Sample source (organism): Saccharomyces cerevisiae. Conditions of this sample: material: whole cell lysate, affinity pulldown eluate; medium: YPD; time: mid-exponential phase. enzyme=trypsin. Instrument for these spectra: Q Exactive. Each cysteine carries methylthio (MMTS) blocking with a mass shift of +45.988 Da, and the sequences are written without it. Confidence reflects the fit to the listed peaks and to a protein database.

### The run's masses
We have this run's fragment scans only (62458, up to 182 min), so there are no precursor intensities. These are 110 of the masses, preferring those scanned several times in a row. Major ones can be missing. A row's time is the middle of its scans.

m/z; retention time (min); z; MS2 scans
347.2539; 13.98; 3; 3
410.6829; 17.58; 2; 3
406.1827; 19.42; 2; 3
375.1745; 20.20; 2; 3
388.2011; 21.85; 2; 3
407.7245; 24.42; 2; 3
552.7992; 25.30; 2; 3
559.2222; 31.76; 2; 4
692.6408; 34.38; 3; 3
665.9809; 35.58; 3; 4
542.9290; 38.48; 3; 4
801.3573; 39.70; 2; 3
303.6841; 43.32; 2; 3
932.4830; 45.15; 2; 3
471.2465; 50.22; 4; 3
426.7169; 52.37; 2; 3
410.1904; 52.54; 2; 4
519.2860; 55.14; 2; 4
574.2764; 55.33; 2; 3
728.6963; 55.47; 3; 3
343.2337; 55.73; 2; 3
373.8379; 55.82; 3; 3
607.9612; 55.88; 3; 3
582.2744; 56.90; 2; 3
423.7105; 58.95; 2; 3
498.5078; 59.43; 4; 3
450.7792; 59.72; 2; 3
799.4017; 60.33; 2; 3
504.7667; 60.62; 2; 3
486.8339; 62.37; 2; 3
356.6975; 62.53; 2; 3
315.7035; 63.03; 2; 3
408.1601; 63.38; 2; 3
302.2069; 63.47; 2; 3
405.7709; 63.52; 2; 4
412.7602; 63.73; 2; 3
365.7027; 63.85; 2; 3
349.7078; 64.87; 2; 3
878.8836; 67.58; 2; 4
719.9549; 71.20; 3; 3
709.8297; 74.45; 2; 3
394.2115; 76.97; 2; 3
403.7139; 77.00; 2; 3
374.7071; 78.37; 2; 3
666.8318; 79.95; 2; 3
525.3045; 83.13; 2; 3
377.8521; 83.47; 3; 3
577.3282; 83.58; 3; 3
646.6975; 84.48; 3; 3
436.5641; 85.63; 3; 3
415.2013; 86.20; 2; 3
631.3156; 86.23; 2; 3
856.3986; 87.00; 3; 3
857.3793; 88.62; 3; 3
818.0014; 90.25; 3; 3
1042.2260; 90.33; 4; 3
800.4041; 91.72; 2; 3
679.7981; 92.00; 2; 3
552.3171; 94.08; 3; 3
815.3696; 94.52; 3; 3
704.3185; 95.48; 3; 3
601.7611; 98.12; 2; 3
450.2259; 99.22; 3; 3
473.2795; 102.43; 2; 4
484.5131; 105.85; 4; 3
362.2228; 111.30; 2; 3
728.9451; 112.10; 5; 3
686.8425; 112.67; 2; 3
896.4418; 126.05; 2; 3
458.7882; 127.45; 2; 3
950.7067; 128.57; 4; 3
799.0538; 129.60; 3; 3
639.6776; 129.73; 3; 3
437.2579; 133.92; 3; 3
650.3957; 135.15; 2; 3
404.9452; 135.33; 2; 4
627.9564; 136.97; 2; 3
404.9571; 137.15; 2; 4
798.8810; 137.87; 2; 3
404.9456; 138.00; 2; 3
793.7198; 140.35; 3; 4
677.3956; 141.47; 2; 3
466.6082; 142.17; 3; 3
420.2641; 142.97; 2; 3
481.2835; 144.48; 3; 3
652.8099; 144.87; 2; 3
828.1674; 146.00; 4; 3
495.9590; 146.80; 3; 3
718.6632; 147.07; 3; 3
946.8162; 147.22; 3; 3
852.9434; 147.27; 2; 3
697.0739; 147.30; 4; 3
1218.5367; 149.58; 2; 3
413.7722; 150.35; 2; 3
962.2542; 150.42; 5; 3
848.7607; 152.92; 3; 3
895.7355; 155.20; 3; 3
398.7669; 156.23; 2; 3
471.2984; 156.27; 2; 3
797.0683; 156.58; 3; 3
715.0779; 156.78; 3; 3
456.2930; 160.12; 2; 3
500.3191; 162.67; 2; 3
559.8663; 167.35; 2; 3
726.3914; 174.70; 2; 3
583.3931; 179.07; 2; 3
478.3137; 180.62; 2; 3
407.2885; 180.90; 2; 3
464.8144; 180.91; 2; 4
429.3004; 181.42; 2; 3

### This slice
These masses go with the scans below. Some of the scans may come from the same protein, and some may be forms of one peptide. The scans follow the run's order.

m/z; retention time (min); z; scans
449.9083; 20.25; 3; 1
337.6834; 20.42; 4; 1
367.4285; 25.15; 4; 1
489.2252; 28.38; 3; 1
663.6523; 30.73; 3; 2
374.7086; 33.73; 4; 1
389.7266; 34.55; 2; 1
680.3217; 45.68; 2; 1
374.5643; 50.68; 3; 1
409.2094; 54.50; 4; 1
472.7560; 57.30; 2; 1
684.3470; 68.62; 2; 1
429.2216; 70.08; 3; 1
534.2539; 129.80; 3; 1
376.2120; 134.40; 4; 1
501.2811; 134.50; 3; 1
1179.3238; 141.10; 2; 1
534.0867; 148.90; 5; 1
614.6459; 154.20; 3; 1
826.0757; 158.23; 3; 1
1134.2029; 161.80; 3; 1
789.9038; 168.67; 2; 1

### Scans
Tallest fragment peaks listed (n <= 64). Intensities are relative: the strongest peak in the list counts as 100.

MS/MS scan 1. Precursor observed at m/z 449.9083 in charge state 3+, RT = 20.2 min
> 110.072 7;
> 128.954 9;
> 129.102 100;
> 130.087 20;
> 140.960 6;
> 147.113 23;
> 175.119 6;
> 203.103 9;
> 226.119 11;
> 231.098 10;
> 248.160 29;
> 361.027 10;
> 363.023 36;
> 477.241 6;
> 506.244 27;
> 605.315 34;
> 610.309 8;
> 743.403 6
Best hit: KTEAANKVEETK, 90%
Matched peaks:
y(1) 147.113
y(2) 248.160
y(4) 506.244
y(5) 605.315
y(11)++ 610.309
b(7) 743.403
y(1)-H2O 129.102
y(1)-NH3 130.087
int(TE-CO) 203.103
int(TE) 231.098

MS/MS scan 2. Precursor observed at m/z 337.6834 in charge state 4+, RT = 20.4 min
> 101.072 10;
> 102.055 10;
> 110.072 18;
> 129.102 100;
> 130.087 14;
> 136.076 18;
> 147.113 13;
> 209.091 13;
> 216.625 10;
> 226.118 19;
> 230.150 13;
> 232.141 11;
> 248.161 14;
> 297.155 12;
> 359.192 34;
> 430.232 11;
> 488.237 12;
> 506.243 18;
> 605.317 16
Same neutral mass as scan 1, at another charge and at about the same time. Shared peaks include that scan's y(1), y(2), y(4) and y(5).
Best hit: KTEAANKVEETK, 99%
Matched peaks:
y(1) 147.113
y(2) 248.161
y(4) 506.243
y(5) 605.317
b(2) 230.150
b(3) 359.192
b(4) 430.232
y(1)-H2O 129.102
y(1)-NH3 130.087
y(4)-H2O 488.237
immonium E 102.055

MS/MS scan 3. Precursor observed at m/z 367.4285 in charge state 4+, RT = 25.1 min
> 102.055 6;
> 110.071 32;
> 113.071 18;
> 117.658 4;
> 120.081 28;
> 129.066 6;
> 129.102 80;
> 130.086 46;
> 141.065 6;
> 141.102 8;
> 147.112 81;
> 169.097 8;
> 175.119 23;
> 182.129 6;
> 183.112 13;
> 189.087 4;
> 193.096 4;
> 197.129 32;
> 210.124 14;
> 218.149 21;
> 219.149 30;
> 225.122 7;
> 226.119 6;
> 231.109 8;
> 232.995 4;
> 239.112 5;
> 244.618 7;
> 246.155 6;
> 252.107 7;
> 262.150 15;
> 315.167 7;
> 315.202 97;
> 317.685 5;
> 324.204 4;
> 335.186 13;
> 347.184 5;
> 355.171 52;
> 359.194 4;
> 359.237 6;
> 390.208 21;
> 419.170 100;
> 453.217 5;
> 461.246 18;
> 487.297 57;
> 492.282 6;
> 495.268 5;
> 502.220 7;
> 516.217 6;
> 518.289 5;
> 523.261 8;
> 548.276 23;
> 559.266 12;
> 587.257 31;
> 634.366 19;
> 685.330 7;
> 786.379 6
Best hit: QLGMNHTHSAQSR, 90%
Matched peaks:
y(1) 175.119
y(2) 262.150
y(3) 390.208
y(4) 461.246
y(5) 548.276
y(6) 685.330
y(7) 786.379
y(8)-H2O++ 453.217
b(2)-NH3 225.122
immonium H 110.071

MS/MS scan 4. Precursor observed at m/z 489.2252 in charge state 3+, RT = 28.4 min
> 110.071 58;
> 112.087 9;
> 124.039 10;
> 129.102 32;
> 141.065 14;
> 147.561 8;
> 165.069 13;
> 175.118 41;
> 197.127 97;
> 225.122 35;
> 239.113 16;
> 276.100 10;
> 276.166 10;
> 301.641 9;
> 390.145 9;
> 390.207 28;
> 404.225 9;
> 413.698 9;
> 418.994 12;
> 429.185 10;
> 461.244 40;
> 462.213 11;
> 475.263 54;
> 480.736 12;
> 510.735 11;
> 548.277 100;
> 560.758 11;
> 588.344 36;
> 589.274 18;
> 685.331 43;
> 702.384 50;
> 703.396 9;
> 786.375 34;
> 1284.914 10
Compared with scan 3, this peptide measures about 1.03 Da lighter. The peaks in common include scan 3's y(1), y(3), y(4), y(5), y(6) and y(7).
Best hit: [-17.0265]-QLGM[+15.9949]NHTHSAQSR, 99%
Matched peaks:
y(1) 175.118
y(3) 390.207
y(4) 461.244
y(5) 548.277
y(6) 685.331
y(7) 786.375
b(2) 225.122
b(4) 429.185
y(9)-NH3++ 510.735
a(2) 197.127
int(HT) 239.113
immonium H 110.071
immonium R-NH3 112.087
Probably co-isolated: M[+15.9949]QNIAQTR (2+), giving b(2) 276.100, y(2) 276.166, b(3) 390.145, y(3) 404.225, y(4) 475.263, y(5) 588.344, y(6) 702.384

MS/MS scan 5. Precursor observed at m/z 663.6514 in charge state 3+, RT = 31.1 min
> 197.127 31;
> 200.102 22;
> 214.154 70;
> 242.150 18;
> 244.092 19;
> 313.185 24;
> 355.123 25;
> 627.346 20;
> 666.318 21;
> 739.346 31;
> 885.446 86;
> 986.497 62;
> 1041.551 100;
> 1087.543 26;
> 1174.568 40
Best hit: QLAQDQMSTTGSNSAGHKK, 90%
Matched peaks:
y(6) 627.346
y(9) 885.446
y(10) 986.497
y(11) 1087.543
y(12) 1174.568
b(2) 242.150
b(3) 313.185
b(6)-H2O 666.318
a(2) 214.154
int(AQ) 200.102
int(QD) 244.092

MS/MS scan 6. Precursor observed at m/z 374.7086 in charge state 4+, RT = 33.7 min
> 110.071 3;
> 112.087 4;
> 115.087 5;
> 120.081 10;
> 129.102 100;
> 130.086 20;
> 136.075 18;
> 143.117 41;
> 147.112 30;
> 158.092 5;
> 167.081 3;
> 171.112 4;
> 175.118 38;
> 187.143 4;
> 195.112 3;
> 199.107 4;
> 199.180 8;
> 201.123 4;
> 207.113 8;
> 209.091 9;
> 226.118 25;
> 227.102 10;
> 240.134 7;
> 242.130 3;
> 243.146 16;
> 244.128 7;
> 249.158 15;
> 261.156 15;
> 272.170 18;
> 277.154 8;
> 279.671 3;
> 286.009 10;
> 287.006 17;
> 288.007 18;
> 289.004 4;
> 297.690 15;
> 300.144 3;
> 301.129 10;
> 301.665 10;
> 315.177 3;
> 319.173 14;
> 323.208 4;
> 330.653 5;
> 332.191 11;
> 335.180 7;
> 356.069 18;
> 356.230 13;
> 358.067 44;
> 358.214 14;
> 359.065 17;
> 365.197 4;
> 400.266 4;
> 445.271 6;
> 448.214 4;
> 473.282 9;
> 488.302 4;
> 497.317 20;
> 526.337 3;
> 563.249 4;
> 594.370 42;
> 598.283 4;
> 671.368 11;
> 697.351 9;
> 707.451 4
Best hit: [-17.0265]-QKKDDVKPELANK, 90%
Matched peaks:
y(1) 147.112
y(2) 261.156
y(3) 332.191
y(4) 445.271
y(6) 671.368
b(2) 240.134
b(4)++ 242.130
b(5) 598.283
b(6) 697.351
y(1)-H2O 129.102
y(1)-NH3 130.086
y(2)-H2O 243.146
y(2)-NH3 244.128

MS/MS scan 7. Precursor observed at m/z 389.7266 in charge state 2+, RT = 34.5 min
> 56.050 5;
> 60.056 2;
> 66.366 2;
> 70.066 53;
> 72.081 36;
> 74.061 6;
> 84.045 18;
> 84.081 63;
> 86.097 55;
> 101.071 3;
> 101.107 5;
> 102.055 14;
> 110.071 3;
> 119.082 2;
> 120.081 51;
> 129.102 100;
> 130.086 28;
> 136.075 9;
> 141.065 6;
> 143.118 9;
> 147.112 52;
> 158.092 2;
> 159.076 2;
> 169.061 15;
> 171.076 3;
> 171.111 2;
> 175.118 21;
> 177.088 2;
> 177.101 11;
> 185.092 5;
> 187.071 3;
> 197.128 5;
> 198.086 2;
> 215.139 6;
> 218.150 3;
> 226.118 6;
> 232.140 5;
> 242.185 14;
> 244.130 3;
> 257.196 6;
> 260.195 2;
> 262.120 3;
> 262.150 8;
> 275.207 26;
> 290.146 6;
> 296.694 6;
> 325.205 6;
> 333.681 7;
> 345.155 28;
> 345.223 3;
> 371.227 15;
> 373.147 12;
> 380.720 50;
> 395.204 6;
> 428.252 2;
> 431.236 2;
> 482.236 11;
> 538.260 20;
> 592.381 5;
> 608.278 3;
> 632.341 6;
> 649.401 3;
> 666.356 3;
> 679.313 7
Best hit: EGGFLKK, 75%
Matched peaks:
y(1) 147.112
y(2) 275.207
y(5) 592.381
y(5)++ 296.694
y(6) 649.401
y(6)++ 325.205
b(2) 187.071
b(6) 632.341
y(1)-H2O 129.102
y(1)-NH3 130.086
y(2)-H2O 257.196
b(2)-H2O 169.061
b(4)-H2O 373.147
a(1) 102.055
a(2) 159.076
prec-H2O++ 380.720
int(GGF) 262.120
immonium E-H2O 84.045
immonium K-NH3 84.081
immonium L/I 86.097
immonium K 101.107
immonium F 120.081

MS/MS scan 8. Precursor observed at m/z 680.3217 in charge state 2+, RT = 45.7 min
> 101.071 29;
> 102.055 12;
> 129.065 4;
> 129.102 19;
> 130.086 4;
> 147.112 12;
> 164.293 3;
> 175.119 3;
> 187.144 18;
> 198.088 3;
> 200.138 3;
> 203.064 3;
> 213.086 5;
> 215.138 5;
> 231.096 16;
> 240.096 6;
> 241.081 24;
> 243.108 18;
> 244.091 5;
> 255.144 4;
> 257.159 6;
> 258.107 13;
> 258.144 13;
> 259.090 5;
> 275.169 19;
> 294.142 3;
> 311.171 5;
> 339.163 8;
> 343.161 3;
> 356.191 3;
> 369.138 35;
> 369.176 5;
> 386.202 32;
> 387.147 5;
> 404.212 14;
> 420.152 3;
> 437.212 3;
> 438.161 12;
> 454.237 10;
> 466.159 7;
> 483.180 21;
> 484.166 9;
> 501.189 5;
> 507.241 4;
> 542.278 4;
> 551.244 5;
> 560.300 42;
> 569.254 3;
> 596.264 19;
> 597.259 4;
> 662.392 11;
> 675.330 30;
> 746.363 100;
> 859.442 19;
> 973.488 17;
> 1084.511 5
Best hit: EEQNIADGVEQK, 99%
Matched peaks:
y(1) 147.112
y(2) 275.169
y(3) 404.212
y(5) 560.300
y(6) 675.330
y(7) 746.363
y(8) 859.442
y(9) 973.488
b(2) 259.090
b(3) 387.147
b(4) 501.189
y(1)-H2O 129.102
y(1)-NH3 130.086
y(2)-H2O 257.159
y(2)-NH3 258.144
y(3)-H2O 386.202
y(10)-NH3 1084.511
y(10)-H2O++ 542.278
b(2)-H2O 241.081
b(3)-H2O 369.138
b(4)-H2O 483.180
b(4)-NH3 484.166
b(5)-H2O 596.264
a(1) 102.055
a(2) 231.096
int(EQ-H2O) 240.096
int(QN) 243.108
int(ADG) 244.091
int(EQ) 258.107
int(ADGV) 343.161
int(QNI) 356.191
immonium Q 101.071

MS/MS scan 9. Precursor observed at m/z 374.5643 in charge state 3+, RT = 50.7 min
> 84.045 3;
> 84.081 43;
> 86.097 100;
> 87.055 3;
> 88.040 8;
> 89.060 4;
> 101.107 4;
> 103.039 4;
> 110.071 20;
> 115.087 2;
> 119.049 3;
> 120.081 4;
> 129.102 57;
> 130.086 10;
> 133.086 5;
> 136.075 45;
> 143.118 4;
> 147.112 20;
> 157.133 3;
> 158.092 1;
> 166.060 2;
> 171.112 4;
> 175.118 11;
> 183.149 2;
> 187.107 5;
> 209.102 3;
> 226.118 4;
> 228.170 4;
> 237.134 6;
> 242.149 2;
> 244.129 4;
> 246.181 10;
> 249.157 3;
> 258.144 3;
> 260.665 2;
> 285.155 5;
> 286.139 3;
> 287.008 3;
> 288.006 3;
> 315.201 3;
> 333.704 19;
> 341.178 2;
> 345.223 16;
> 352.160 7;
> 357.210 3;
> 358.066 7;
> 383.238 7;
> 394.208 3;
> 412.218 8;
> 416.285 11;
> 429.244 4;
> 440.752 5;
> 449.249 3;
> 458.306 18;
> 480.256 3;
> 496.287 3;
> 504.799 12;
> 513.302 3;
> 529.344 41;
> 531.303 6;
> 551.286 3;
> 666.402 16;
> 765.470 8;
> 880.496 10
Best hit: IKDVHAIGIR, 99%
Matched peaks:
y(1) 175.118
y(3) 345.223
y(4) 458.306
y(5) 529.344
y(6) 666.402
y(6)++ 333.704
y(7) 765.470
y(7)++ 383.238
y(8) 880.496
y(8)++ 440.752
y(9)++ 504.799
b(3) 357.210
y(1)-NH3 158.092
y(9)-NH3++ 496.287
int(IG-CO) 143.118
int(IG) 171.112
int(HA) 209.102
int(VH) 237.134
int(AIG) 242.149
int(KD) 244.129
int(DVH) 352.160
int(KDVH) 480.256
immonium K-NH3 84.081
immonium L/I 86.097
immonium D 88.040
immonium K 101.107
immonium H 110.071

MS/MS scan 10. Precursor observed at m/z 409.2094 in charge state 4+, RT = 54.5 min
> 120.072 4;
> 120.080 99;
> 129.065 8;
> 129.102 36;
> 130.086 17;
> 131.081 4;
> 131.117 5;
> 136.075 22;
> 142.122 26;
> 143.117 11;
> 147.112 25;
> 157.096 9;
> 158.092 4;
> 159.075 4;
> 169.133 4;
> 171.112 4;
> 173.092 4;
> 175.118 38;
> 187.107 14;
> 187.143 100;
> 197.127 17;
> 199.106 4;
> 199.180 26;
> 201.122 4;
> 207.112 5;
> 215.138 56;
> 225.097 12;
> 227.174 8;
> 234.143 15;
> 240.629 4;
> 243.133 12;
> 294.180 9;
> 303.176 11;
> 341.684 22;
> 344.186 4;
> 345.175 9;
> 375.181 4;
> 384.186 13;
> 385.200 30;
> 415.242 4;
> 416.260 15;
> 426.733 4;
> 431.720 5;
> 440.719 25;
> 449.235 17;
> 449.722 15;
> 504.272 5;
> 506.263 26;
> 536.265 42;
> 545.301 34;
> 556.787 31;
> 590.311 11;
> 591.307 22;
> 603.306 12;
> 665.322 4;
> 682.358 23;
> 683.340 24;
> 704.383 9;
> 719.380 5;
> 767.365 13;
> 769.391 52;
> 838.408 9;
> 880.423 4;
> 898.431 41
Best hit: HKVN[+0.9840]GTELAFSSQSK, 95%
Matched peaks:
y(1) 147.112
y(2) 234.143
y(4) 449.235
y(5) 536.265
y(6) 683.340
b(4)++ 240.629
b(7) 767.365
b(7)++ 384.186
y(1)-H2O 129.102
y(1)-NH3 130.086
y(3)-NH3 345.175
y(3)-NH3++ 173.092
y(6)-H2O 665.322
b(7)-H2O++ 375.181
b(8)-H2O++ 431.720
immonium F 120.080

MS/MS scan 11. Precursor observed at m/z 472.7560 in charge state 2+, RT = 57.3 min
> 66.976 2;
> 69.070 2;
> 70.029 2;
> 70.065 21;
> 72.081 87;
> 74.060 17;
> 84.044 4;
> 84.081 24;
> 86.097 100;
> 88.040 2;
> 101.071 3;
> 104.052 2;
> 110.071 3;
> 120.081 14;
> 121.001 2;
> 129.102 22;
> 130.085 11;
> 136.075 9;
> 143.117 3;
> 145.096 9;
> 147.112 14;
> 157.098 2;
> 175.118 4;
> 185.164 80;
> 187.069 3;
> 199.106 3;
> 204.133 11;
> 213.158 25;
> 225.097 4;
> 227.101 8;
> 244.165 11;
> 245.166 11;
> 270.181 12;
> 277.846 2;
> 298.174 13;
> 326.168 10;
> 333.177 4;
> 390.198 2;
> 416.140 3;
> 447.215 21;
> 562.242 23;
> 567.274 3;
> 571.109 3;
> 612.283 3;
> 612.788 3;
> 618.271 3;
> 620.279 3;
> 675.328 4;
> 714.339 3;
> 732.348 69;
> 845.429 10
Best hit: VLGIDGGEGK, 99%
Matched peaks:
y(1) 147.112
y(2) 204.133
y(3) 333.177
y(4) 390.198
y(5) 447.215
y(6) 562.242
y(7) 675.328
y(8) 732.348
y(9) 845.429
b(2) 213.158
b(3) 270.181
y(1)-H2O 129.102
y(1)-NH3 130.085
y(8)-H2O 714.339
a(2) 185.164
int(GE) 187.069
immonium V 72.081
immonium E-H2O 84.044
immonium K-NH3 84.081
immonium L/I 86.097
immonium D 88.040

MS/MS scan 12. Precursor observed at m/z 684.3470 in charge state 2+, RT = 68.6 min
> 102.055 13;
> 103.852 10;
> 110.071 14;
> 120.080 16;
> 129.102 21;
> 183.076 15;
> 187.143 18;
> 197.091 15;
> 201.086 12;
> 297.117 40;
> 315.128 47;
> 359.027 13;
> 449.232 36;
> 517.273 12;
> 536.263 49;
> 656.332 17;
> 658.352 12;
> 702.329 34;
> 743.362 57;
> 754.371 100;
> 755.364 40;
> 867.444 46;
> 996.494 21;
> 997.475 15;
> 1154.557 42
Best hit: VNGTELAFSSQSK, 99%
Matched peaks:
y(4) 449.232
y(5) 536.263
y(7) 754.371
y(8) 867.444
y(9) 996.494
y(11) 1154.557
y(1)-H2O 129.102
b(2)-NH3 197.091
immonium E 102.055
immonium F 120.080

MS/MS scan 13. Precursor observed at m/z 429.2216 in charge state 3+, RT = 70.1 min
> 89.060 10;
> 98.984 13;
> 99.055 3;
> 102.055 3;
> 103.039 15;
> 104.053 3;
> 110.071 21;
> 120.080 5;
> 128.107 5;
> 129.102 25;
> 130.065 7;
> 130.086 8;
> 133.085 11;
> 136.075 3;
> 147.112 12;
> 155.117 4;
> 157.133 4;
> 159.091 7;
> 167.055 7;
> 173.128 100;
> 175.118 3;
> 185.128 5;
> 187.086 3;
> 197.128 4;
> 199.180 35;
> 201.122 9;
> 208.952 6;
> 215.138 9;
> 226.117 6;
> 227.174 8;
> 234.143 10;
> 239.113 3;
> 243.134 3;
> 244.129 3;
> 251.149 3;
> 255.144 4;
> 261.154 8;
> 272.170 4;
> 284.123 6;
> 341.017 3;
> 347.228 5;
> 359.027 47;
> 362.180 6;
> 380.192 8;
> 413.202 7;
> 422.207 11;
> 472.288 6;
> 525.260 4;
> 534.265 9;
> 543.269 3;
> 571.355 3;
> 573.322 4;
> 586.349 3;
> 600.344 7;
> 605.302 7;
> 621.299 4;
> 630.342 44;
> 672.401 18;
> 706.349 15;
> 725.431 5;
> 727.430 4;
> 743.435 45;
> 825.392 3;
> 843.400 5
Best hit: SIELHTGTWNK, 99%
Matched peaks:
y(1) 147.112
y(2) 261.154
y(5) 605.302
y(6) 706.349
y(7) 843.400
y(7)++ 422.207
y(9)++ 543.269
b(2) 201.122
y(1)-H2O 129.102
y(1)-NH3 130.086
y(2)-NH3 244.129
y(7)-H2O 825.392
y(7)-H2O++ 413.202
y(9)-H2O++ 534.265
a(2) 173.128
int(ELH-H2O) 362.180
int(ELH) 380.192
immonium E 102.055
immonium H 110.071
immonium W 159.091

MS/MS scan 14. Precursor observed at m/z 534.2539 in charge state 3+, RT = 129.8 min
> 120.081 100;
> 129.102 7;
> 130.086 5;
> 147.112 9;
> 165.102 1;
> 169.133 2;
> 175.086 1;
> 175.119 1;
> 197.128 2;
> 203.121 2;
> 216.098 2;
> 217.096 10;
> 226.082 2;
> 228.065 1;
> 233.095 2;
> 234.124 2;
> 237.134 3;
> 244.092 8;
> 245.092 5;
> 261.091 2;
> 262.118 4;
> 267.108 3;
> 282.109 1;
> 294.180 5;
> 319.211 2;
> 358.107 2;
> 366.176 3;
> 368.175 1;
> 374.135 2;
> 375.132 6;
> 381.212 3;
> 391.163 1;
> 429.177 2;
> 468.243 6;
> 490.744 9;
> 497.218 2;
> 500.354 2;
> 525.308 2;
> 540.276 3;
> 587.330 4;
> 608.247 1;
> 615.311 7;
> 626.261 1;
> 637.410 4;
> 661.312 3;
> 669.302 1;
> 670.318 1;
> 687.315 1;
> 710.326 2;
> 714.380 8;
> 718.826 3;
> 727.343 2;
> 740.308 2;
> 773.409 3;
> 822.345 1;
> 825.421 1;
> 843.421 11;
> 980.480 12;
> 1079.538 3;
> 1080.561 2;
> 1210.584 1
Best hit: FNEMVHEVFSSFK, 99%
Matched peaks:
y(1) 147.112
y(2) 294.180
y(3) 381.212
y(4) 468.243
y(5) 615.311
y(6) 714.380
y(7) 843.421
y(8) 980.480
y(8)++ 490.744
y(9) 1079.538
y(9)++ 540.276
y(10) 1210.584
y(11)++ 670.318
y(12)++ 727.343
b(2) 262.118
b(3) 391.163
y(1)-H2O 129.102
y(1)-NH3 130.086
y(11)-H2O++ 661.312
b(2)-NH3 245.092
b(3)-NH3 374.135
b(6)-H2O 740.308
a(2) 234.124
int(NE-CO) 216.098
int(NE-H2O) 226.082
int(EM-CO) 233.095
int(VH) 237.134
int(NE) 244.092
int(EM) 261.091
int(HE) 267.108
int(VHE) 366.176
int(MVH) 368.175
int(NEM) 375.132
int(EMVH) 497.218
immonium F 120.081

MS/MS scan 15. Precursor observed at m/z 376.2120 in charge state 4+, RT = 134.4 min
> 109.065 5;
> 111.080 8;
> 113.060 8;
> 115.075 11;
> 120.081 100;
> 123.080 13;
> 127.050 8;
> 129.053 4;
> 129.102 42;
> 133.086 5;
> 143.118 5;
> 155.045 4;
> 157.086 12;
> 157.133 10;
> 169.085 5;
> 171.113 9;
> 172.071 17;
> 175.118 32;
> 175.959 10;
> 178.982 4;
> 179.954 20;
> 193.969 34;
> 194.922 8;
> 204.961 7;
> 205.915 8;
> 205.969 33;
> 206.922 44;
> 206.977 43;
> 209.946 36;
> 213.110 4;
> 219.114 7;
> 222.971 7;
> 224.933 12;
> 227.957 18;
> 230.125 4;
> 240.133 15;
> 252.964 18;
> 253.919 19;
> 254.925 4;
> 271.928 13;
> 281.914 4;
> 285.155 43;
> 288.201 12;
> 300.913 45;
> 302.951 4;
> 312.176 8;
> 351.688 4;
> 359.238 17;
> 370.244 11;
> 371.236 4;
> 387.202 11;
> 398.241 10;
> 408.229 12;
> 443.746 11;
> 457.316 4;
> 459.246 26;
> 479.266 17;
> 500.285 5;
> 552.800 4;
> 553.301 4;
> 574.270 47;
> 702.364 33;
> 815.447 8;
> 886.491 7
Best hit: LGNLFAALKDFHR, 99%
Matched peaks:
y(1) 175.118
y(2) 312.176
y(3) 459.246
y(3)++ 230.125
y(4) 574.270
y(5) 702.364
y(5)++ 351.688
y(6) 815.447
y(6)++ 408.229
y(7) 886.491
y(7)++ 443.746
y(8)++ 479.266
y(9)++ 552.800
b(2) 171.113
b(3) 285.155
b(4) 398.241
a(2) 143.118
a(4) 370.244
immonium F 120.081
y(9)++ isotope 553.301

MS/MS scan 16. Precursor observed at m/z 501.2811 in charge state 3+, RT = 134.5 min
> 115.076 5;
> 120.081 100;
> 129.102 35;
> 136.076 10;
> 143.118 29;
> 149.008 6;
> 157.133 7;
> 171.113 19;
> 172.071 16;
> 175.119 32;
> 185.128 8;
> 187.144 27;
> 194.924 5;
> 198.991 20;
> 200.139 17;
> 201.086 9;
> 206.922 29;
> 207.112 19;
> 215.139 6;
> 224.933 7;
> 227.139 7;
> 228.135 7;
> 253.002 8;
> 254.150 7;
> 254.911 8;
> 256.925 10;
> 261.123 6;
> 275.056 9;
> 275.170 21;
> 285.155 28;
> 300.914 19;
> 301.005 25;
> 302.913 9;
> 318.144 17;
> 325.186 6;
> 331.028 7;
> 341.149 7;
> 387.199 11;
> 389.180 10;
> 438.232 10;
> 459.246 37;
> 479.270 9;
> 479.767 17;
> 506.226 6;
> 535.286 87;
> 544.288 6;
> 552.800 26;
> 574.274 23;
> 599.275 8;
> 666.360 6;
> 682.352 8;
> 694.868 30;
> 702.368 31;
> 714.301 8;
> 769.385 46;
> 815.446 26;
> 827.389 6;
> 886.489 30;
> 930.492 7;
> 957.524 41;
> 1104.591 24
Same neutral mass as scan 15, at another charge and at about the same time. Recurring here: that scan's y(1), y(3), y(4), y(5), y(6), y(7), y(8)++ and y(9)++.
Best hit: LGNLFAALKDFHR, 99%
Matched peaks:
y(1) 175.119
y(3) 459.246
y(4) 574.274
y(5) 702.368
y(6) 815.446
y(7) 886.489
y(8) 957.524
y(8)++ 479.270
y(9) 1104.591
y(9)++ 552.800
y(11)++ 666.360
y(12)++ 694.868
b(2) 171.113
b(3) 285.155
y(9)-NH3++ 544.288
a(2) 143.118
int(AL-CO) 157.133
int(GN) 172.071
int(AL) 185.128
int(NL-CO) 200.139
int(NL) 228.135
immonium F 120.081

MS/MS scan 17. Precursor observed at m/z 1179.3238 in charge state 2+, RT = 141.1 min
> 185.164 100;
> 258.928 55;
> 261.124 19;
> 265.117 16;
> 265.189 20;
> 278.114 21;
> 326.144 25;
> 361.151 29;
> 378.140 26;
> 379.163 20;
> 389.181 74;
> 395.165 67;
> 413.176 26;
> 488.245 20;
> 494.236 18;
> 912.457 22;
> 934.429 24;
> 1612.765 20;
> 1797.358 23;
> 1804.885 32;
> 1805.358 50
Best hit: no reliable match

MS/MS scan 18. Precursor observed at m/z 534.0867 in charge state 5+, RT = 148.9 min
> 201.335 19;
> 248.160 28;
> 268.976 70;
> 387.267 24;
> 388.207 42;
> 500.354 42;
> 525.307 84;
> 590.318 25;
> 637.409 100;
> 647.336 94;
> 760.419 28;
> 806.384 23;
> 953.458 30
Best hit: IHHPAPTSIFNHLEQLALGVQDTK, 60%
Matched peaks:
y(2) 248.160
y(5) 590.318
y(6) 647.336
y(7) 760.419
b(3) 388.207

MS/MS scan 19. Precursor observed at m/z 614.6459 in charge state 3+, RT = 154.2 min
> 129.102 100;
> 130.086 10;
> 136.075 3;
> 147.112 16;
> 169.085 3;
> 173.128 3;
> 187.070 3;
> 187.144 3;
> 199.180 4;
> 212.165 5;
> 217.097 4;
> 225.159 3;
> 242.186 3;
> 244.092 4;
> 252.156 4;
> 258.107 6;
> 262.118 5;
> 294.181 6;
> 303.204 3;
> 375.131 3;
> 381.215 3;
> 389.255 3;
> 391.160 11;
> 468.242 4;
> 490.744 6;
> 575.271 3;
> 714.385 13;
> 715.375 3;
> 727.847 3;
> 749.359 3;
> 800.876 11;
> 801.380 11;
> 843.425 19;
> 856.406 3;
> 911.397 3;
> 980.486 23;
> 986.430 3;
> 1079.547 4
Against scan 14, the neutral mass is about 241.18 Da heavier. Recurring here: that scan's y(2), y(3), y(4), y(6), y(7), y(8), y(8)++ and y(9).
Best hit: LKFNEMVHEVFSSFK, 99%
Matched peaks:
y(1) 147.112
y(2) 294.181
y(3) 381.215
y(4) 468.242
y(6) 714.385
y(7) 843.425
y(8) 980.486
y(8)++ 490.744
y(9) 1079.547
y(13)++ 800.876
b(2) 242.186
b(3) 389.255
b(4)++ 252.156
y(1)-H2O 129.102
y(1)-NH3 130.086
y(14)-NH3++ 856.406
b(2)-NH3 225.159
int(NE) 244.092
int(FN) 262.118
int(NEM) 375.131
int(FNE) 391.160
y(13)++ isotope 801.380

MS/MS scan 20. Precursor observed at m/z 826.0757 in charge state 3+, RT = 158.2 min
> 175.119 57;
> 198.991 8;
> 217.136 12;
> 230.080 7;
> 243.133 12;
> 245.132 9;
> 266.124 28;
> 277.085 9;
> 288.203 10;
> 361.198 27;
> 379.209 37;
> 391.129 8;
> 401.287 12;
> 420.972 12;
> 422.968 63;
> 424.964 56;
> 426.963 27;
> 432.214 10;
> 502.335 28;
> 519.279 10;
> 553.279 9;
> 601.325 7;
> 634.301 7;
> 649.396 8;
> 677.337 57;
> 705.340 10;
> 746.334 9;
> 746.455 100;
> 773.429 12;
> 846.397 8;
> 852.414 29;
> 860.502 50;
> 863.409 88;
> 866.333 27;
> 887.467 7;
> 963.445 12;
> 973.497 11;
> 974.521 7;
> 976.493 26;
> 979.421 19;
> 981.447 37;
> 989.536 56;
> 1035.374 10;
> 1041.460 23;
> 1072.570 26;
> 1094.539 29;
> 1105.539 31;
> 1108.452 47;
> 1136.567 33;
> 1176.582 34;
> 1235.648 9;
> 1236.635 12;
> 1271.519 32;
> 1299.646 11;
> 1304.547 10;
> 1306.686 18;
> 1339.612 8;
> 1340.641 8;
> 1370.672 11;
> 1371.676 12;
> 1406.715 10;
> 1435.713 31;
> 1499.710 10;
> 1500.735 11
Best hit: HQLPSNWIEAYM[+15.9949]ENPFTLIR selected as M+1, 99%
Matched peaks:
y(1) 175.119
y(2) 288.203
y(3) 401.287
y(4) 502.335
y(5) 649.396
y(6) 746.455
y(7) 860.502
y(8) 989.536
y(9) 1136.567
y(10) 1299.646
y(11) 1370.672
y(12) 1499.710
b(2) 266.124
b(3) 379.209
b(6) 677.337
b(7) 863.409
b(7)++ 432.214
b(8) 976.493
b(9) 1105.539
b(9)++ 553.279
b(10) 1176.582
y(9)-CH4SO 1072.570
y(10)-CH4SO 1235.648
y(11)-CH4SO 1306.686
y(12)-CH4SO 1435.713
b(3)-H2O 361.198
b(7)-NH3 846.397
int(IE) 243.133
int(M[+15.9949]E) 277.085
int(M[+15.9949]EN) 391.129
y(11) isotope 1371.676

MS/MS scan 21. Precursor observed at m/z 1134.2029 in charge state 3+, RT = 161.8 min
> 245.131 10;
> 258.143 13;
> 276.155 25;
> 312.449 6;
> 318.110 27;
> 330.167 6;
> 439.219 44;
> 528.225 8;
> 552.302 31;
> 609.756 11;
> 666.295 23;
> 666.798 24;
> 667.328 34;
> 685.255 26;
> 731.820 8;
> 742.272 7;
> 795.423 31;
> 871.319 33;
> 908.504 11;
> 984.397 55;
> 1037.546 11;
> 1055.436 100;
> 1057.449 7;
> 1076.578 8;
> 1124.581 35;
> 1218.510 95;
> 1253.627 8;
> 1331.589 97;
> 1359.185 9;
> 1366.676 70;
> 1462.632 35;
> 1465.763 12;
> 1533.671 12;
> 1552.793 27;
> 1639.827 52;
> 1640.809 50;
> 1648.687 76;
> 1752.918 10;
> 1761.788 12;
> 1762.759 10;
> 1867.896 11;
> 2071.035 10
Best hit: [-17.0265]-QFSDSHGEIAYLMADISSVNQSEIKDIYEK, 99%
Matched peaks:
y(2) 276.155
y(3) 439.219
y(4) 552.302
y(5) 667.328
y(6) 795.423
y(7) 908.504
y(8) 1037.546
y(9) 1124.581
y(11) 1366.676
y(12) 1465.763
y(13) 1552.793
y(14) 1639.827
y(15) 1752.918
y(16) 1867.896
b(6) 685.255
b(7) 742.272
b(8) 871.319
b(9) 984.397
b(10) 1055.436
b(10)++ 528.225
b(11) 1218.510
b(11)++ 609.756
b(12) 1331.589
b(12)++ 666.295
b(13) 1462.632
b(13)++ 731.820
b(14) 1533.671
b(15) 1648.687
b(16) 1761.788
y(2)-H2O 258.143
int(LM) 245.131
int(MAD) 318.110
int(SEI) 330.167
b(12)++ isotope 666.798

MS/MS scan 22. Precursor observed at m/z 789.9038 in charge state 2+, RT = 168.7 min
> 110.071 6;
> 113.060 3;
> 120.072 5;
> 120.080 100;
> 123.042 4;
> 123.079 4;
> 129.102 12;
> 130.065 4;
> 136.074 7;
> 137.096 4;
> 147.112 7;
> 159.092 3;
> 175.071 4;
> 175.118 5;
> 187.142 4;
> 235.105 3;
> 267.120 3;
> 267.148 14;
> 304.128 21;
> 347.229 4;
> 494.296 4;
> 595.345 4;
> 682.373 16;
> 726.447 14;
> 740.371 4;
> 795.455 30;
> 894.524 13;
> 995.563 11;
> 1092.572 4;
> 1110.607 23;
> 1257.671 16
Best hit: SSFFDTVLSTFSLK, 99%
Matched peaks:
y(1) 147.112
y(3) 347.229
y(4) 494.296
y(5) 595.345
y(6) 682.373
y(7) 795.455
y(8) 894.524
y(9) 995.563
y(10) 1110.607
y(11) 1257.671
b(2) 175.071
y(1)-H2O 129.102
y(10)-H2O 1092.572
b(3)-H2O 304.128
int(SF) 235.105
immonium F 120.080

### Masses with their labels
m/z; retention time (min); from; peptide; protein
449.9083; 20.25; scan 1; KTEAANKVEETK; ZEO1
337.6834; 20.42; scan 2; KTEAANKVEETK; ZEO1
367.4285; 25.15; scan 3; QLGMNHTHSAQSR; CLU1
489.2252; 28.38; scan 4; [-17.0265]-QLGM[+15.9949]NHTHSAQSR; CLU1
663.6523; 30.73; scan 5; QLAQDQMSTTGSNSAGHKK; CLU1
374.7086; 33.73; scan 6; [-17.0265]-QKKDDVKPELANK; CLU1
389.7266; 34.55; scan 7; EGGFLKK (uncertain); ZEO1, if the peptide is right
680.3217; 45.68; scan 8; EEQNIADGVEQK; ZEO1
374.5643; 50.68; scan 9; IKDVHAIGIR; SER33 (or a close relative)
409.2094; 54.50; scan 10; HKVN[+0.9840]GTELAFSSQSK; CLU1
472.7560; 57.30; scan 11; VLGIDGGEGK; ADH1
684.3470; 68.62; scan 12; VNGTELAFSSQSK; CLU1
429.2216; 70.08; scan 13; SIELHTGTWNK; SER33 (or a close relative)
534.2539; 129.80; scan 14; FNEMVHEVFSSFK; CLU1
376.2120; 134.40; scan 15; LGNLFAALKDFHR; CLU1
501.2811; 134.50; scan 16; LGNLFAALKDFHR; CLU1
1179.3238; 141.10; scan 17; no label; -
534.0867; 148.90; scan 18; IHHPAPTSIFNHLEQLALGVQDTK (uncertain); CLU1, if the peptide is right
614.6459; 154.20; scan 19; LKFNEMVHEVFSSFK; CLU1
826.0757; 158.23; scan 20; HQLPSNWIEAYM[+15.9949]ENPFTLIR selected as M+1; CLU1
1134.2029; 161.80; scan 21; [-17.0265]-QFSDSHGEIAYLMADISSVNQSEIKDIYEK; SER33
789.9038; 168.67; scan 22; SSFFDTVLSTFSLK; LAM6

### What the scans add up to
- Scans 1, 2 and 8: 2 peptides of Protein ZEO1 (ZEO1, Q08245). These scans cover residues 58-81 of its 113 residues. Scan 7 may belong here too.
- Scans 3, 4, 5, 6, 10, 12, 14, 15, 16, 19 and 20: 9 peptides of Clustered mitochondria protein 1 (CLU1, Q03690). These scans cover residues 184-198, 557-571, 895-914, 1154-1166, 1181-1193, 1211-1229 and 1234-1246 of its 1277 residues. Scan 18 may belong here too.
- Scans 9, 13 and 21: 3 peptides of D-3-phosphoglycerate dehydrogenase 2 (SER33, P40510). These scans cover residues 98-107, 178-188 and 426-455 of its 469 residues. 2 of the peptides could also come from a close relative.